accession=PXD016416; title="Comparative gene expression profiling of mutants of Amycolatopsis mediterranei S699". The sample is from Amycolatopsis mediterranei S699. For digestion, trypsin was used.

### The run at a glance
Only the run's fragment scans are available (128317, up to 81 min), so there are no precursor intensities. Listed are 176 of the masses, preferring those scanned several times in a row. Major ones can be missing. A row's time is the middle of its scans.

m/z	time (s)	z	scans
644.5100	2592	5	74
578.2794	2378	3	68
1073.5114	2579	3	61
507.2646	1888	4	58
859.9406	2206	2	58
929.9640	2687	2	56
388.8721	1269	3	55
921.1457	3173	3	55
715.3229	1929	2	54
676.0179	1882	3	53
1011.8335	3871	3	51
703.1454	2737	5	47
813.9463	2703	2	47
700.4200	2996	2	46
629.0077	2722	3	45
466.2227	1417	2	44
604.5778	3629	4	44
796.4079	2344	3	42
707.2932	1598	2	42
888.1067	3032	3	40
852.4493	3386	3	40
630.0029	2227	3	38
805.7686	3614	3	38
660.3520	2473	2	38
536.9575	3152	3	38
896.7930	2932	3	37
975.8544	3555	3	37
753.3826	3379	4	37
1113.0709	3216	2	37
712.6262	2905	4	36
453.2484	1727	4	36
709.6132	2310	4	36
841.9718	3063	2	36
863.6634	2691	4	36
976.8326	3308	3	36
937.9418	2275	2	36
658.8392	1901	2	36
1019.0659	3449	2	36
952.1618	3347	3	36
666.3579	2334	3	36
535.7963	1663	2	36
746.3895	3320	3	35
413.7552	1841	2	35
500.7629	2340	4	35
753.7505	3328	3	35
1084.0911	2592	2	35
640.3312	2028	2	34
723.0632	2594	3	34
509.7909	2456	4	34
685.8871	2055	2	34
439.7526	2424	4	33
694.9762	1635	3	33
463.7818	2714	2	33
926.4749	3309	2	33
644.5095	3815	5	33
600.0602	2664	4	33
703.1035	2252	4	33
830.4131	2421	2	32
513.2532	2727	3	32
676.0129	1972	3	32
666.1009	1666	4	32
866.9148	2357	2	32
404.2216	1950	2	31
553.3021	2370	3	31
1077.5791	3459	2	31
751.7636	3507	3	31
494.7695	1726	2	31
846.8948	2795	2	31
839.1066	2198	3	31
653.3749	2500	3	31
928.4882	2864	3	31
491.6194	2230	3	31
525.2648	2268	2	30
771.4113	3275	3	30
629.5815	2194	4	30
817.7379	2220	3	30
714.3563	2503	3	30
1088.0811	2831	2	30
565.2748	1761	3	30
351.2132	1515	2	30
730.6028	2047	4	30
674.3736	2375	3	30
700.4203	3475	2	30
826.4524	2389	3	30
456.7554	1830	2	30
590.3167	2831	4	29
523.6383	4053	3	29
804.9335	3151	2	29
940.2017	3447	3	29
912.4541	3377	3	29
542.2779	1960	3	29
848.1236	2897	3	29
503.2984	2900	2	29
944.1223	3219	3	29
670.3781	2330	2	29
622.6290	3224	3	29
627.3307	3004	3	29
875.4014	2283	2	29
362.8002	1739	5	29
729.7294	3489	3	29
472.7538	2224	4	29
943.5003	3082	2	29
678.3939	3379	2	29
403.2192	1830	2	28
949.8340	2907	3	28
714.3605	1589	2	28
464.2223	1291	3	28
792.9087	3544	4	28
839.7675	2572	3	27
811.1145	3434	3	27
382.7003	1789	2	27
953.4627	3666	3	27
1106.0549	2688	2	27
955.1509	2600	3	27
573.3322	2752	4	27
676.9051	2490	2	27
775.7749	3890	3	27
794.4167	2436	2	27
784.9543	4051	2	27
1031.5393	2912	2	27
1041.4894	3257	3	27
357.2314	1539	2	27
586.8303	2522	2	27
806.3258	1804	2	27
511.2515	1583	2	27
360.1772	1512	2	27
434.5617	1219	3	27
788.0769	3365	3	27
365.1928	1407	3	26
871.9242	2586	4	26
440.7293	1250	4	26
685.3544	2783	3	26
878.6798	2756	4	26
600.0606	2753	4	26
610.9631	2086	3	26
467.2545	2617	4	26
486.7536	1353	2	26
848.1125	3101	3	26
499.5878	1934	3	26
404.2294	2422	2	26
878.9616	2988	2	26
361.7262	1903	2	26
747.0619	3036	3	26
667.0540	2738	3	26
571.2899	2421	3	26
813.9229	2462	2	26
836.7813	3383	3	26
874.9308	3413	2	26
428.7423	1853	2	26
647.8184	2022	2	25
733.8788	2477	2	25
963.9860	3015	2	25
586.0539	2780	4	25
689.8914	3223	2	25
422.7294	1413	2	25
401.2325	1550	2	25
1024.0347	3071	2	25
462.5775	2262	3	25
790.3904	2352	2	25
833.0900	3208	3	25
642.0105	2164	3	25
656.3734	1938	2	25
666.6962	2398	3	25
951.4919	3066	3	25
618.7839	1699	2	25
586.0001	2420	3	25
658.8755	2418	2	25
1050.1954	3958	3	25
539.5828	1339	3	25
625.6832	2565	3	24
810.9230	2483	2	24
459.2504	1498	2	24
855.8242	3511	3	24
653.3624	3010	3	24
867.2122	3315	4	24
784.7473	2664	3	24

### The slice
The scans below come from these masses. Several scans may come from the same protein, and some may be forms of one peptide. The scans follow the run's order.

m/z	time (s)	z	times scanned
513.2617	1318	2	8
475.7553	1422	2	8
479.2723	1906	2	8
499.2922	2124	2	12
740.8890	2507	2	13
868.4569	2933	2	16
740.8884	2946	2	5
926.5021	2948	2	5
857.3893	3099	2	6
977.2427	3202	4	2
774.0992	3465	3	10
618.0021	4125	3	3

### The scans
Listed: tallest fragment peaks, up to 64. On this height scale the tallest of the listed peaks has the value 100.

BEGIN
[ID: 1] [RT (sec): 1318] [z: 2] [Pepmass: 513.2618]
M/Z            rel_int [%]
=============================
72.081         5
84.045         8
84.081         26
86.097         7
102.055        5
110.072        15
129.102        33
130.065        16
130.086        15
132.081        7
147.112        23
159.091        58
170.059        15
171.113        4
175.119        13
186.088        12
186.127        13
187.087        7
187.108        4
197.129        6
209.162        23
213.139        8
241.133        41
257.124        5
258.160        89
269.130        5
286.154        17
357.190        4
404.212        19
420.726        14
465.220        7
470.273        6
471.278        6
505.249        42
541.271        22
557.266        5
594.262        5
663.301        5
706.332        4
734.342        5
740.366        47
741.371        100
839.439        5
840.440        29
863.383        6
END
Sequence: WVAQHGAEK
Probability: 0.99
Source protein: Lipase (RAM_01600, A0A9R0NQM0)
Explained peaks: 147.112: y1; 404.212: y4; 541.271: y5; 740.366: y7; 839.439: y8; 286.154: b2; 357.190: b3; 129.102: y1-H2O; 130.086: y1-NH3; 258.160: a2; 72.081: immonium V; 84.045: immonium E-H2O; 84.081: immonium K-NH3; 102.055: immonium E; 110.072: immonium H; 159.091: immonium W

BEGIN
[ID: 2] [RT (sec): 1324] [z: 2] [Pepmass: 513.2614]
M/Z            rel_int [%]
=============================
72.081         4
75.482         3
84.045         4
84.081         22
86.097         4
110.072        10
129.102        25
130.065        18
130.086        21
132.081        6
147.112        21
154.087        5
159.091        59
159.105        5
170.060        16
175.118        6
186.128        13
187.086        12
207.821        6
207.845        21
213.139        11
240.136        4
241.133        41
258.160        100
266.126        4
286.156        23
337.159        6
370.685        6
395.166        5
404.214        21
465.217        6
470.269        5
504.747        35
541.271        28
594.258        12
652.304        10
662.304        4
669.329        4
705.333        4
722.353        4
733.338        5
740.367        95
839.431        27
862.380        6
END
Same precursor as scan 1 and at about the same time. Shared peaks include that scan's b2, y1, y4, y5, y7 and y8.
Sequence: WVAQHGAEK
Probability: 0.99
Source protein: Lipase (RAM_01600, A0A9R0NQM0)
Explained peaks: 147.112: y1; 404.214: y4; 541.271: y5; 669.329: y6; 740.367: y7; 370.685: y7^2+; 839.431: y8; 286.156: b2; 129.102: y1-H2O; 130.086: y1-NH3; 652.304: y6-NH3; 722.353: y7-H2O; 662.304: b6-NH3; 733.338: b7-NH3; 862.380: b8-NH3; 258.160: a2; 504.747: precursor-NH3^2+; 266.126: int QH; 337.159: int AQH; 395.166: int HGAE; 72.081: immonium V; 84.045: immonium E-H2O; 84.081: immonium K-NH3; 110.072: immonium H; 159.091: immonium W

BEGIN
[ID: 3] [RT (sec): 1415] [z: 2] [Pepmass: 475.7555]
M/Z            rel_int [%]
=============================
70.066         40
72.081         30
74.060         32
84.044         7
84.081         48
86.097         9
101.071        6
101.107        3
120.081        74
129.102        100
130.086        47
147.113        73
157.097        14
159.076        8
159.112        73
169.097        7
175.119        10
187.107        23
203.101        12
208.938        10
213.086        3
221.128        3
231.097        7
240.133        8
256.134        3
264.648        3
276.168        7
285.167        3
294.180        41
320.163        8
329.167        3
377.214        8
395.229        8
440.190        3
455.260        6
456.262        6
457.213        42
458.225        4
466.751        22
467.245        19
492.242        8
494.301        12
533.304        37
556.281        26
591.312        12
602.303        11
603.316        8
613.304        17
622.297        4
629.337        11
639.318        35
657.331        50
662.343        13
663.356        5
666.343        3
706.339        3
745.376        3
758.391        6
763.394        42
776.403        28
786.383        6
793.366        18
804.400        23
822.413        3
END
Sequence: QRGDVTFK
Probability: 0.98
Source protein: Lipase (RAM_01600, A0A9R0NQM0)
Explained peaks: 147.113: y1; 294.180: y2; 395.229: y3; 494.301: y4; 666.343: y6; 285.167: b2; 457.213: b4; 556.281: b5; 657.331: b6; 329.167: b6^2+; 804.400: b7; 129.102: y1-H2O; 130.086: y1-NH3; 276.168: y2-H2O; 377.214: y3-H2O; 591.312: y5-H2O; 440.190: b4-NH3; 639.318: b6-H2O; 320.163: b6-H2O^2+; 786.383: b7-H2O; 101.071: a1; 629.337: a6; 776.403: a7; 466.751: precursor-H2O^2+; 467.245: precursor-NH3^2+; 72.081: immonium V; 74.060: immonium T; 84.044: immonium Q-NH3; 84.081: immonium K-NH3; 101.107: immonium K; 120.081: immonium F

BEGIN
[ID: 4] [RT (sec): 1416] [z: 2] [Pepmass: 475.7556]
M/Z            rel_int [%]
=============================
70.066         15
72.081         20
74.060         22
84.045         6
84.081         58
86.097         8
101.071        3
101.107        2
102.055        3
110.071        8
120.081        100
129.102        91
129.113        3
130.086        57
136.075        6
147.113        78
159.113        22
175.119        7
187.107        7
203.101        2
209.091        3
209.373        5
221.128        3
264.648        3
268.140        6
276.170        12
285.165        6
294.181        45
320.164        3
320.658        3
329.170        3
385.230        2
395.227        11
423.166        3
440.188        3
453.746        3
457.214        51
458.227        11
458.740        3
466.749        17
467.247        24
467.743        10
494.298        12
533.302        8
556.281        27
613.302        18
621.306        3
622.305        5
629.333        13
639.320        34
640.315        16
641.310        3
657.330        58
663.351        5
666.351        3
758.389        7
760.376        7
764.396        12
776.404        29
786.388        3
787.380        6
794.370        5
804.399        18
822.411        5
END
The same precursor as scan 3 and at about the same time. Shared peaks include scan 3's b6, b6^2+, b7, y1, y2, y3, y4 and y6.
Sequence: QRGDVTFK
Probability: 0.99
Source protein: Lipase (RAM_01600, A0A9R0NQM0)
Explained peaks: 147.113: y1; 294.181: y2; 395.227: y3; 494.298: y4; 666.351: y6; 285.165: b2; 457.214: b4; 556.281: b5; 657.330: b6; 329.170: b6^2+; 804.399: b7; 129.102: y1-H2O; 130.086: y1-NH3; 276.170: y2-H2O; 268.140: b2-NH3; 440.188: b4-NH3; 639.320: b6-H2O; 320.164: b6-H2O^2+; 320.658: b6-NH3^2+; 786.388: b7-H2O; 787.380: b7-NH3; 101.071: a1; 629.333: a6; 776.404: a7; 466.749: precursor-H2O^2+; 467.247: precursor-NH3^2+; 72.081: immonium V; 74.060: immonium T; 84.045: immonium Q-NH3; 84.081: immonium K-NH3; 101.107: immonium K; 120.081: immonium F; 129.113: immonium R

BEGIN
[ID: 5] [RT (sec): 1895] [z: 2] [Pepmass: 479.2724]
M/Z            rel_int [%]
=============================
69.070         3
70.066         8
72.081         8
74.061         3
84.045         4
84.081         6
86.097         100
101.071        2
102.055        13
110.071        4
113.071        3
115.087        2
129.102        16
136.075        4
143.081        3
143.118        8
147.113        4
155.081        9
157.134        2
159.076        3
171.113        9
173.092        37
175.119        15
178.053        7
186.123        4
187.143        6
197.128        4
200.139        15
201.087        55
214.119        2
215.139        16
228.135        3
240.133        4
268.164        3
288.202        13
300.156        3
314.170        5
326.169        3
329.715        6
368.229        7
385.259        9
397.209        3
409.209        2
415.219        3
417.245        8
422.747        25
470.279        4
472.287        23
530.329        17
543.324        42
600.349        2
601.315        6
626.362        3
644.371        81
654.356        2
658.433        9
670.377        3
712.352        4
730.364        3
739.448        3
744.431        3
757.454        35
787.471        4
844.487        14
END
Sequence: AEITASPLR
Probability: 0.99
Source protein: Lipase (RAM_01600, A0A9R0NQM0)
Explained peaks: 175.119: y1; 288.202: y2; 385.259: y3; 472.287: y4; 543.324: y5; 644.371: y6; 757.454: y7; 201.087: b2; 314.170: b3; 415.219: b4; 368.229: y3-NH3; 228.135: y4-NH3^2+; 626.362: y6-H2O; 739.448: y7-H2O; 397.209: b4-H2O; 173.092: a2; 159.076: int AS; 187.143: int IT-CO; 197.128: int IT-H2O; 215.139: int IT; 70.066: immonium P; 74.061: immonium T; 84.045: immonium E-H2O; 86.097: immonium L/I; 102.055: immonium E
Looks chimeric with: IGEKLELR, charge 2, m/z 479.29; its peaks: 171.113: b2; 300.156: b3; 417.245: y3; 530.329: y4; 670.377: b6; 844.487: y7

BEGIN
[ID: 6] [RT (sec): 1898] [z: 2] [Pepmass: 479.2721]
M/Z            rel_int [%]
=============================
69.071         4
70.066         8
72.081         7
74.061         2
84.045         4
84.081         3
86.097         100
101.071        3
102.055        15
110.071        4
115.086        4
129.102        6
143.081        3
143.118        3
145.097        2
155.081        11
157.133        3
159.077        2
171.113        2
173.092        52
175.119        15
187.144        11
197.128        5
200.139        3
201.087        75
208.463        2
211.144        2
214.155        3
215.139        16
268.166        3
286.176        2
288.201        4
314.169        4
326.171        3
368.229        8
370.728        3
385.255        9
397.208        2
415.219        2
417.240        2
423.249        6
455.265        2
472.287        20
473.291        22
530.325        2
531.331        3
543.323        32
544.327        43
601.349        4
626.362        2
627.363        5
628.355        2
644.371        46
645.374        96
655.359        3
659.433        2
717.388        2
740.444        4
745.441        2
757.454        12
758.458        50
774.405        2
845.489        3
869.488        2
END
The same precursor as scan 5 and at about the same time. The peaks in common include that scan's b4, y1, y2, y3, y4, y5, y6 and y7.
Sequence: AEITASPLR
Probability: 0.99
Source protein: Lipase (RAM_01600, A0A9R0NQM0)
Explained peaks: 175.119: y1; 288.201: y2; 385.255: y3; 472.287: y4; 543.323: y5; 644.371: y6; 757.454: y7; 201.087: b2; 314.169: b3; 415.219: b4; 368.229: y3-NH3; 455.265: y4-NH3; 626.362: y6-H2O; 397.208: b4-H2O; 173.092: a2; 286.176: a3; 159.077: int AS; 187.144: int IT-CO; 197.128: int IT-H2O; 211.144: int PL; 215.139: int IT; 70.066: immonium P; 74.061: immonium T; 84.045: immonium E-H2O; 86.097: immonium L/I; 102.055: immonium E

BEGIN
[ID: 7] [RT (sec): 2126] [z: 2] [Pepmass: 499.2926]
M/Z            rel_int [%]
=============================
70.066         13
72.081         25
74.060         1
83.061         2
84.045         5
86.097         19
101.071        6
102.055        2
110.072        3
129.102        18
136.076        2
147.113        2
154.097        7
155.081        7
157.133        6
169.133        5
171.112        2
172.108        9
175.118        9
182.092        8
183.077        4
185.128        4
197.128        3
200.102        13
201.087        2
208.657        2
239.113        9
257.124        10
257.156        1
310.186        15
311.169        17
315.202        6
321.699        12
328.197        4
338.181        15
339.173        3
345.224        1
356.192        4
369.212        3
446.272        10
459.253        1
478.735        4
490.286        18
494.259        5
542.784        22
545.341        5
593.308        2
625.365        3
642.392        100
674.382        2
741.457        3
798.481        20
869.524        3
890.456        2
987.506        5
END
Sequence: QAGVPVTAVR
Probability: 0.99
Source protein: Lipase (RAM_01600, A0A9R0NQM0)
Explained peaks: 175.118: y1; 345.224: y3; 446.272: y4; 545.341: y5; 642.392: y6; 321.699: y6^2+; 741.457: y7; 798.481: y8; 869.524: y9; 200.102: b2; 257.124: b3; 356.192: b4; 328.197: y3-NH3; 625.365: y6-NH3; 182.092: b2-H2O; 183.077: b2-NH3; 239.113: b3-H2O; 338.181: b4-H2O; 101.071: a1; 172.108: a2; 490.286: precursor-H2O^2+; 169.133: int VP-CO; 171.112: int AV; 197.128: int VP; 369.212: int PVTA; 70.066: immonium P; 72.081: immonium V; 74.060: immonium T; 84.045: immonium Q-NH3

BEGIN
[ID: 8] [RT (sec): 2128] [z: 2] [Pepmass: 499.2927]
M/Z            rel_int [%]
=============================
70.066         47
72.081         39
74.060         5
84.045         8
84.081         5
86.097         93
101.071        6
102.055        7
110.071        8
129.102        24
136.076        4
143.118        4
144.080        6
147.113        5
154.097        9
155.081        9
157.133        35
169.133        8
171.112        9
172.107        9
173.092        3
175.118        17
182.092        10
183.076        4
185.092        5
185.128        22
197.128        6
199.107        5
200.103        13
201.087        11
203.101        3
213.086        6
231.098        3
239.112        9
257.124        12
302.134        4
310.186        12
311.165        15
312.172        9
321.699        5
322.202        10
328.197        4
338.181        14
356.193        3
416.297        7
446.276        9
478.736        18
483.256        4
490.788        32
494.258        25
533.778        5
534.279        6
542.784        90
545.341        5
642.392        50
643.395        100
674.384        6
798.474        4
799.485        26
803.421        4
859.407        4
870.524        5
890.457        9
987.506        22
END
The same precursor as scan 7 and at about the same time. The peaks in common include that scan's b3, b4, y1, y4, y5, y6, y6^2+ and y8.
Sequence: QAGVPVTAVR
Probability: 0.99
Source protein: Lipase (RAM_01600, A0A9R0NQM0)
Explained peaks: 175.118: y1; 446.276: y4; 545.341: y5; 642.392: y6; 321.699: y6^2+; 798.474: y8; 200.103: b2; 257.124: b3; 356.193: b4; 328.197: y3-NH3; 182.092: b2-H2O; 183.076: b2-NH3; 239.112: b3-H2O; 338.181: b4-H2O; 101.071: a1; 172.107: a2; 70.066: immonium P; 72.081: immonium V; 74.060: immonium T; 84.045: immonium Q-NH3
Looks chimeric with: LAETPPSEEELRK, charge 3, m/z 500.26; its peaks: 147.113: y1; 185.128: b2; 416.297: y3; 674.384: y5; 803.421: y6; 890.457: y7; 987.506: y8

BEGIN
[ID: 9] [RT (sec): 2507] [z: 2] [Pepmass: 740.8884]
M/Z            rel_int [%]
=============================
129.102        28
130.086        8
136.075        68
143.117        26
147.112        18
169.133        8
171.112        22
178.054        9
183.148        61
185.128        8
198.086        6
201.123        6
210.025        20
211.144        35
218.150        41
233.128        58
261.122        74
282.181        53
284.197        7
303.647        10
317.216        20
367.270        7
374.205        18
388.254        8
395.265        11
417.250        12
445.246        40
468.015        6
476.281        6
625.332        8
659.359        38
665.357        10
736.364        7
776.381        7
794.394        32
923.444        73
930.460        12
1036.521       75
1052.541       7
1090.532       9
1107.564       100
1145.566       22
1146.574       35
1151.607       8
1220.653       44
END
Sequence: YPIAIEENYAVAK
Probability: 0.99
Source protein: Lipase (RAM_01600, A0A9R0NQM0)
Explained peaks: 147.112: y1; 218.150: y2; 317.216: y3; 388.254: y4; 665.357: y6; 794.394: y7; 923.444: y8; 1036.521: y9; 1107.564: y10; 1220.653: y11; 659.359: y12^2+; 261.122: b2; 374.205: b3; 445.246: b4; 930.460: b8; 129.102: y1-H2O; 130.086: y1-NH3; 201.123: y2-NH3; 776.381: y7-H2O; 1090.532: y10-NH3; 233.128: a2; 417.250: a4; 143.117: int AV-CO; 171.112: int AV; 183.148: int PI-CO; 185.128: int IA; 211.144: int PI; 282.181: int PIA; 395.265: int PIAI; 136.075: immonium Y

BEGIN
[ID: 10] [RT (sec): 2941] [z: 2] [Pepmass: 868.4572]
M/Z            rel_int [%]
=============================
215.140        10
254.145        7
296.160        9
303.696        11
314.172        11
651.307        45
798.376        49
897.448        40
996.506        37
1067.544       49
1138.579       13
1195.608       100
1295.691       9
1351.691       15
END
Sequence: ELAAGVGAAVVFPEYSR
Probability: 0.99
Source protein: Lipase (RAM_01600, A0A9R0NQM0)
Explained peaks: 651.307: y5; 798.376: y6; 897.448: y7; 996.506: y8; 1067.544: y9; 1138.579: y10; 1195.608: y11; 1351.691: y13; 314.172: b3; 296.160: b3-H2O; 215.140: a2

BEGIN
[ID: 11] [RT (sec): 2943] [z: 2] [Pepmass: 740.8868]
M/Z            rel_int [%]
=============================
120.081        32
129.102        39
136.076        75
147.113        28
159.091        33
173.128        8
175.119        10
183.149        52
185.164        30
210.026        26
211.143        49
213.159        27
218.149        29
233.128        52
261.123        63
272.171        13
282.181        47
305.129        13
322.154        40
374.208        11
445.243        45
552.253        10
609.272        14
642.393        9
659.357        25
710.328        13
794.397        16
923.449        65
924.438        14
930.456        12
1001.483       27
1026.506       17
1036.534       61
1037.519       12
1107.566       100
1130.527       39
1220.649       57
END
Same precursor as scan 9, but 7 min later. The peaks in common include that scan's y1, y2, y7, y8, y9, y10, y11 and y12^2+.
Sequence: YPIAIEENYAVAK
Probability: 0.99
Source protein: Lipase (RAM_01600, A0A9R0NQM0)
Explained peaks: 147.113: y1; 218.149: y2; 794.397: y7; 923.449: y8; 1036.534: y9; 1107.566: y10; 1220.649: y11; 659.357: y12^2+; 261.123: b2; 374.208: b3; 445.243: b4; 930.456: b8; 129.102: y1-H2O; 233.128: a2; 183.149: int PI-CO; 211.143: int PI; 282.181: int PIA; 136.076: immonium Y

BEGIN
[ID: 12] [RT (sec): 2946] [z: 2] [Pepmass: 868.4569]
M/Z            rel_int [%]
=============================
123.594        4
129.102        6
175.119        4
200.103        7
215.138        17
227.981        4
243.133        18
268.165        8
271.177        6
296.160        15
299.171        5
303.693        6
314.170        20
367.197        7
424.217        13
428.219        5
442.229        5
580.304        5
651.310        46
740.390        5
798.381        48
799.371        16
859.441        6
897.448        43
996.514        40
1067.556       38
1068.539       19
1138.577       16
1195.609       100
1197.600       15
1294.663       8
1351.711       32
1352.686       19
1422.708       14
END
Same precursor as scan 10 and at about the same time. The peaks in common include scan 10's y5, y6, y7, y8, y9, y10, y11 and y13.
Sequence: ELAAGVGAAVVFPEYSR
Probability: 0.99
Source protein: Lipase (RAM_01600, A0A9R0NQM0)
Explained peaks: 175.119: y1; 651.310: y5; 798.381: y6; 897.448: y7; 996.514: y8; 1067.556: y9; 1138.577: y10; 1195.609: y11; 1294.663: y12; 1351.711: y13; 243.133: b2; 314.170: b3; 442.229: b5; 740.390: b9; 296.160: b3-H2O; 367.197: b4-H2O; 424.217: b5-H2O; 580.304: b7-H2O; 215.138: a2; 859.441: precursor-H2O^2+; 200.103: int AAG; 299.171: int AAGV

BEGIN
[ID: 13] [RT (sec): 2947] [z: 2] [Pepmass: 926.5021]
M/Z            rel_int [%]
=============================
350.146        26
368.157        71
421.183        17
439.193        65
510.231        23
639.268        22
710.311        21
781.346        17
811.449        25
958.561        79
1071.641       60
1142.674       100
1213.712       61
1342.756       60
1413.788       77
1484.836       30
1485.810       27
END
Sequence: ETHAAEAAITQAVTVLAR
Probability: 0.90
Source protein: Lipase (RAM_01600, A0A9R0NQM0)
Explained peaks: 958.561: y9; 1071.641: y10; 1142.674: y11; 1213.712: y12; 1342.756: y13; 1413.788: y14; 1484.836: y15; 811.449: y16^2+; 368.157: b3; 439.193: b4; 510.231: b5; 639.268: b6; 710.311: b7; 781.346: b8; 350.146: b3-H2O; 421.183: b4-H2O

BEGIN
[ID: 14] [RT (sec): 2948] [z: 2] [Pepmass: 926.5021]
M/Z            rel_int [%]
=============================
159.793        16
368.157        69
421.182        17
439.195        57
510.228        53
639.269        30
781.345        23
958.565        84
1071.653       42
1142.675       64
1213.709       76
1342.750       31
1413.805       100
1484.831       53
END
Same precursor as scan 13 and at about the same time. The peaks in common include that scan's b8, y9, y10, y11, y12, y13, y14 and y15.
Sequence: ETHAAEAAITQAVTVLAR
Probability: 0.90
Source protein: Lipase (RAM_01600, A0A9R0NQM0)
Explained peaks: 958.565: y9; 1071.653: y10; 1142.675: y11; 1213.709: y12; 1342.750: y13; 1413.805: y14; 1484.831: y15; 368.157: b3; 439.195: b4; 510.228: b5; 639.269: b6; 781.345: b8; 421.182: b4-H2O

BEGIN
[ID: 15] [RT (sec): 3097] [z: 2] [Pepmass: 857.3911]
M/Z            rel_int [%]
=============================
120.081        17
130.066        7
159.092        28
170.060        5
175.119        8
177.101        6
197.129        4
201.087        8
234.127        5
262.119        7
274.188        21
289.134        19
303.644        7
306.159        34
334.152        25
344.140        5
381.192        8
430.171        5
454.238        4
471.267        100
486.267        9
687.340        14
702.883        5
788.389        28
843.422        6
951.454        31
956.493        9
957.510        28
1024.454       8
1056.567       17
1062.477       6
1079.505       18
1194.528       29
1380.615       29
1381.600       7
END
Sequence: WFWDQYTTDPAQR
Probability: 0.99
Source protein: Lipase (RAM_01600, A0A9R0NQM0)
Explained peaks: 175.119: y1; 471.267: y4; 687.340: y6; 788.389: y7; 951.454: y8; 1079.505: y9; 1194.528: y10; 1380.615: y11; 334.152: b2; 454.238: y4-NH3; 1062.477: y9-NH3; 306.159: a2; 430.171: int WDQ; 120.081: immonium F; 159.092: immonium W

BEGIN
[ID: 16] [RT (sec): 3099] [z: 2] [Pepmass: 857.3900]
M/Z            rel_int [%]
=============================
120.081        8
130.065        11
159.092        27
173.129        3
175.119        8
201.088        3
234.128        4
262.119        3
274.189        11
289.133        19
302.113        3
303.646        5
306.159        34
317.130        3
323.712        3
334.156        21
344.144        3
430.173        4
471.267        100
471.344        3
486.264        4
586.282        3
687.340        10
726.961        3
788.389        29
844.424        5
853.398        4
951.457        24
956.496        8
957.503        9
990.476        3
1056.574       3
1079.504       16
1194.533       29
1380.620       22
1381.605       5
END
The same precursor as scan 15 and at about the same time. Shared peaks include scan 15's y1, y4, y6, y7, y8, y9, y10 and y11.
Sequence: WFWDQYTTDPAQR
Probability: 0.99
Source protein: Lipase (RAM_01600, A0A9R0NQM0)
Explained peaks: 175.119: y1; 471.267: y4; 687.340: y6; 788.389: y7; 951.457: y8; 1079.504: y9; 1194.533: y10; 1380.620: y11; 334.156: b2; 306.159: a2; 302.113: int WD; 430.173: int WDQ; 120.081: immonium F; 159.092: immonium W

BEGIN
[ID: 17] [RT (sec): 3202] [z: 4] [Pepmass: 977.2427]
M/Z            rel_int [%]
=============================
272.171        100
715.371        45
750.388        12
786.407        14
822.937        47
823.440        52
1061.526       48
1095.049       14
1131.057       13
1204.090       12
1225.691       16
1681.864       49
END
Sequence: TANPHNLALEPAAQAFAEATDQPPYLFQLAPEEGRK
Probability: 0.60
Runners-up: other, 0.40
Source protein: Lipase (RAM_01600, A0A9R0NQM0), if the peptide is right
Explained peaks: 715.371: y6; 786.407: y7; 822.937: y14^2+; 1095.049: y19^2+; 1204.090: y21^2+; 1061.526: b10; 750.388: b15^2+; 823.440: y14^2+ isotope

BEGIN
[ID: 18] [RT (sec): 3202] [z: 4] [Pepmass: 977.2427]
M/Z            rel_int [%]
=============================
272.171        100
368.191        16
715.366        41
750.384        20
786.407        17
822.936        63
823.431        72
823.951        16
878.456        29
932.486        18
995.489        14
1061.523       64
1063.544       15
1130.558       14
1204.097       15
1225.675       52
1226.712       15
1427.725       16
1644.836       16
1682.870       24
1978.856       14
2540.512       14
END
Sequence: TANPHNLALEPAAQAFAEATDQPPYLFQLAPEEGRK
Probability: 0.60
Runners-up: other, 0.40
Source protein: Lipase (RAM_01600, A0A9R0NQM0), if the peptide is right
Explained peaks: 715.366: y6; 786.407: y7; 822.936: y14^2+; 1130.558: y20^2+; 1204.097: y21^2+; 932.486: b9; 1061.523: b10; 750.384: b15^2+; 1644.836: b31^2+; 878.456: y15-NH3^2+; 368.191: int PAAQ; 823.431: y14^2+ isotope

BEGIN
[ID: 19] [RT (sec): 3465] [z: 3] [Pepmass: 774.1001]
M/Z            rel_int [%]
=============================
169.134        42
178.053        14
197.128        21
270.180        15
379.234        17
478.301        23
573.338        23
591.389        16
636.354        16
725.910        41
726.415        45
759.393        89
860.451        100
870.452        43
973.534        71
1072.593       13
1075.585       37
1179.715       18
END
Sequence: ASLDELAGLPPALVITGEADVLR
Probability: 0.90
Source protein: Lipase (RAM_01600, A0A9R0NQM0)
Explained peaks: 573.338: y5; 759.393: y7; 860.451: y8; 973.534: y9; 1072.593: y10; 725.910: y14^2+; 870.452: b9; 379.234: int LPPA; 478.301: int PPALV; 726.415: y14^2+ isotope

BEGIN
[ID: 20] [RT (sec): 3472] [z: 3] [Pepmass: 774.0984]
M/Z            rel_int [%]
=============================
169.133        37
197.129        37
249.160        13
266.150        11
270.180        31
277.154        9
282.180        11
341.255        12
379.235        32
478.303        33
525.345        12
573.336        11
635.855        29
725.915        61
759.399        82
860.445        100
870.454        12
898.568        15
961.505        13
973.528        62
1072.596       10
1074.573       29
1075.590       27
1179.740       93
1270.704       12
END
The same precursor as scan 19 and at about the same time. Shared peaks include that scan's b9, y5, y7, y8, y9, y10 and y14^2+.
Sequence: ASLDELAGLPPALVITGEADVLR
Probability: 0.90
Source protein: Lipase (RAM_01600, A0A9R0NQM0)
Explained peaks: 573.336: y5; 759.399: y7; 860.445: y8; 973.528: y9; 1072.596: y10; 725.915: y14^2+; 870.454: b9; 266.150: int PPA; 282.180: int PAL; 379.235: int LPPA; 478.303: int PPALV

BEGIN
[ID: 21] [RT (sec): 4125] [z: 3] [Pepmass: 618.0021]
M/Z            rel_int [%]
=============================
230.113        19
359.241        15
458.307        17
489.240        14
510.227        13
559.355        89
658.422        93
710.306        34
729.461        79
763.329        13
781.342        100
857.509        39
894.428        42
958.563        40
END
The same neutral mass as scan 13, at another charge, but 20 min later. Shared peaks include scan 13's b5, b7, b8 and y9.
Sequence: ETHAAEAAITQAVTVLAR
Probability: 0.99
Source protein: Lipase (RAM_01600, A0A9R0NQM0)
Explained peaks: 359.241: y3; 458.307: y4; 559.355: y5; 658.422: y6; 729.461: y7; 857.509: y8; 958.563: y9; 510.227: b5; 710.306: b7; 781.342: b8; 894.428: b9; 763.329: b8-H2O; 489.240: b10-H2O^2+; 230.113: int TQ

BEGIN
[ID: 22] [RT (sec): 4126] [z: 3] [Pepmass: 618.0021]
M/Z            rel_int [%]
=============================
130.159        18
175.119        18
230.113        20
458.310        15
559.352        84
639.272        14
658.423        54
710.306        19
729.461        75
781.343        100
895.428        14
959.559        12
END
Same precursor as scan 21 and at about the same time. The peaks in common include that scan's b7, b8, y4, y5, y6 and y7.
Sequence: ETHAAEAAITQAVTVLAR
Probability: 0.90
Source protein: Lipase (RAM_01600, A0A9R0NQM0)
Explained peaks: 175.119: y1; 458.310: y4; 559.352: y5; 658.423: y6; 729.461: y7; 639.272: b6; 710.306: b7; 781.343: b8; 230.113: int TQ

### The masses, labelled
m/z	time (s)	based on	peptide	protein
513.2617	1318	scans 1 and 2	WVAQHGAEK	Lipase (A0A9R0NQM0)
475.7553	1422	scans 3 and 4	QRGDVTFK	Lipase (A0A9R0NQM0)
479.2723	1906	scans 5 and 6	AEITASPLR	Lipase (A0A9R0NQM0)
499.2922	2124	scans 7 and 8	QAGVPVTAVR	Lipase (A0A9R0NQM0)
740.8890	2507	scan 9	YPIAIEENYAVAK	Lipase (A0A9R0NQM0)
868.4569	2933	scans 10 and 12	ELAAGVGAAVVFPEYSR	Lipase (A0A9R0NQM0)
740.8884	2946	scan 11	YPIAIEENYAVAK	Lipase (A0A9R0NQM0)
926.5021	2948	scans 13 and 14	ETHAAEAAITQAVTVLAR	Lipase (A0A9R0NQM0)
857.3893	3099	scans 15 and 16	WFWDQYTTDPAQR	Lipase (A0A9R0NQM0)
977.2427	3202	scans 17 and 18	TANPHNLALEPAAQAFAEATDQPPYLFQLAPEEGRK (uncertain)	Lipase (A0A9R0NQM0), if the peptide is right
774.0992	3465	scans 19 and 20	ASLDELAGLPPALVITGEADVLR	Lipase (A0A9R0NQM0)
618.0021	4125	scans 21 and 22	ETHAAEAAITQAVTVLAR	Lipase (A0A9R0NQM0)

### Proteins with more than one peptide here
- Scans 1, 2, 3, 4, 5, 6, 7, 8, 9, 10, 11, 12, 13, 14, 15, 16, 19, 20, 21 and 22: 9 peptides of Lipase (RAM_01600, A0A9R0NQM0). These scans cover residues 106-122, 128-149, 177-184, 218-262, 274-283 and 299-316 of its 320 residues. Scans 17 and 18 may belong here too.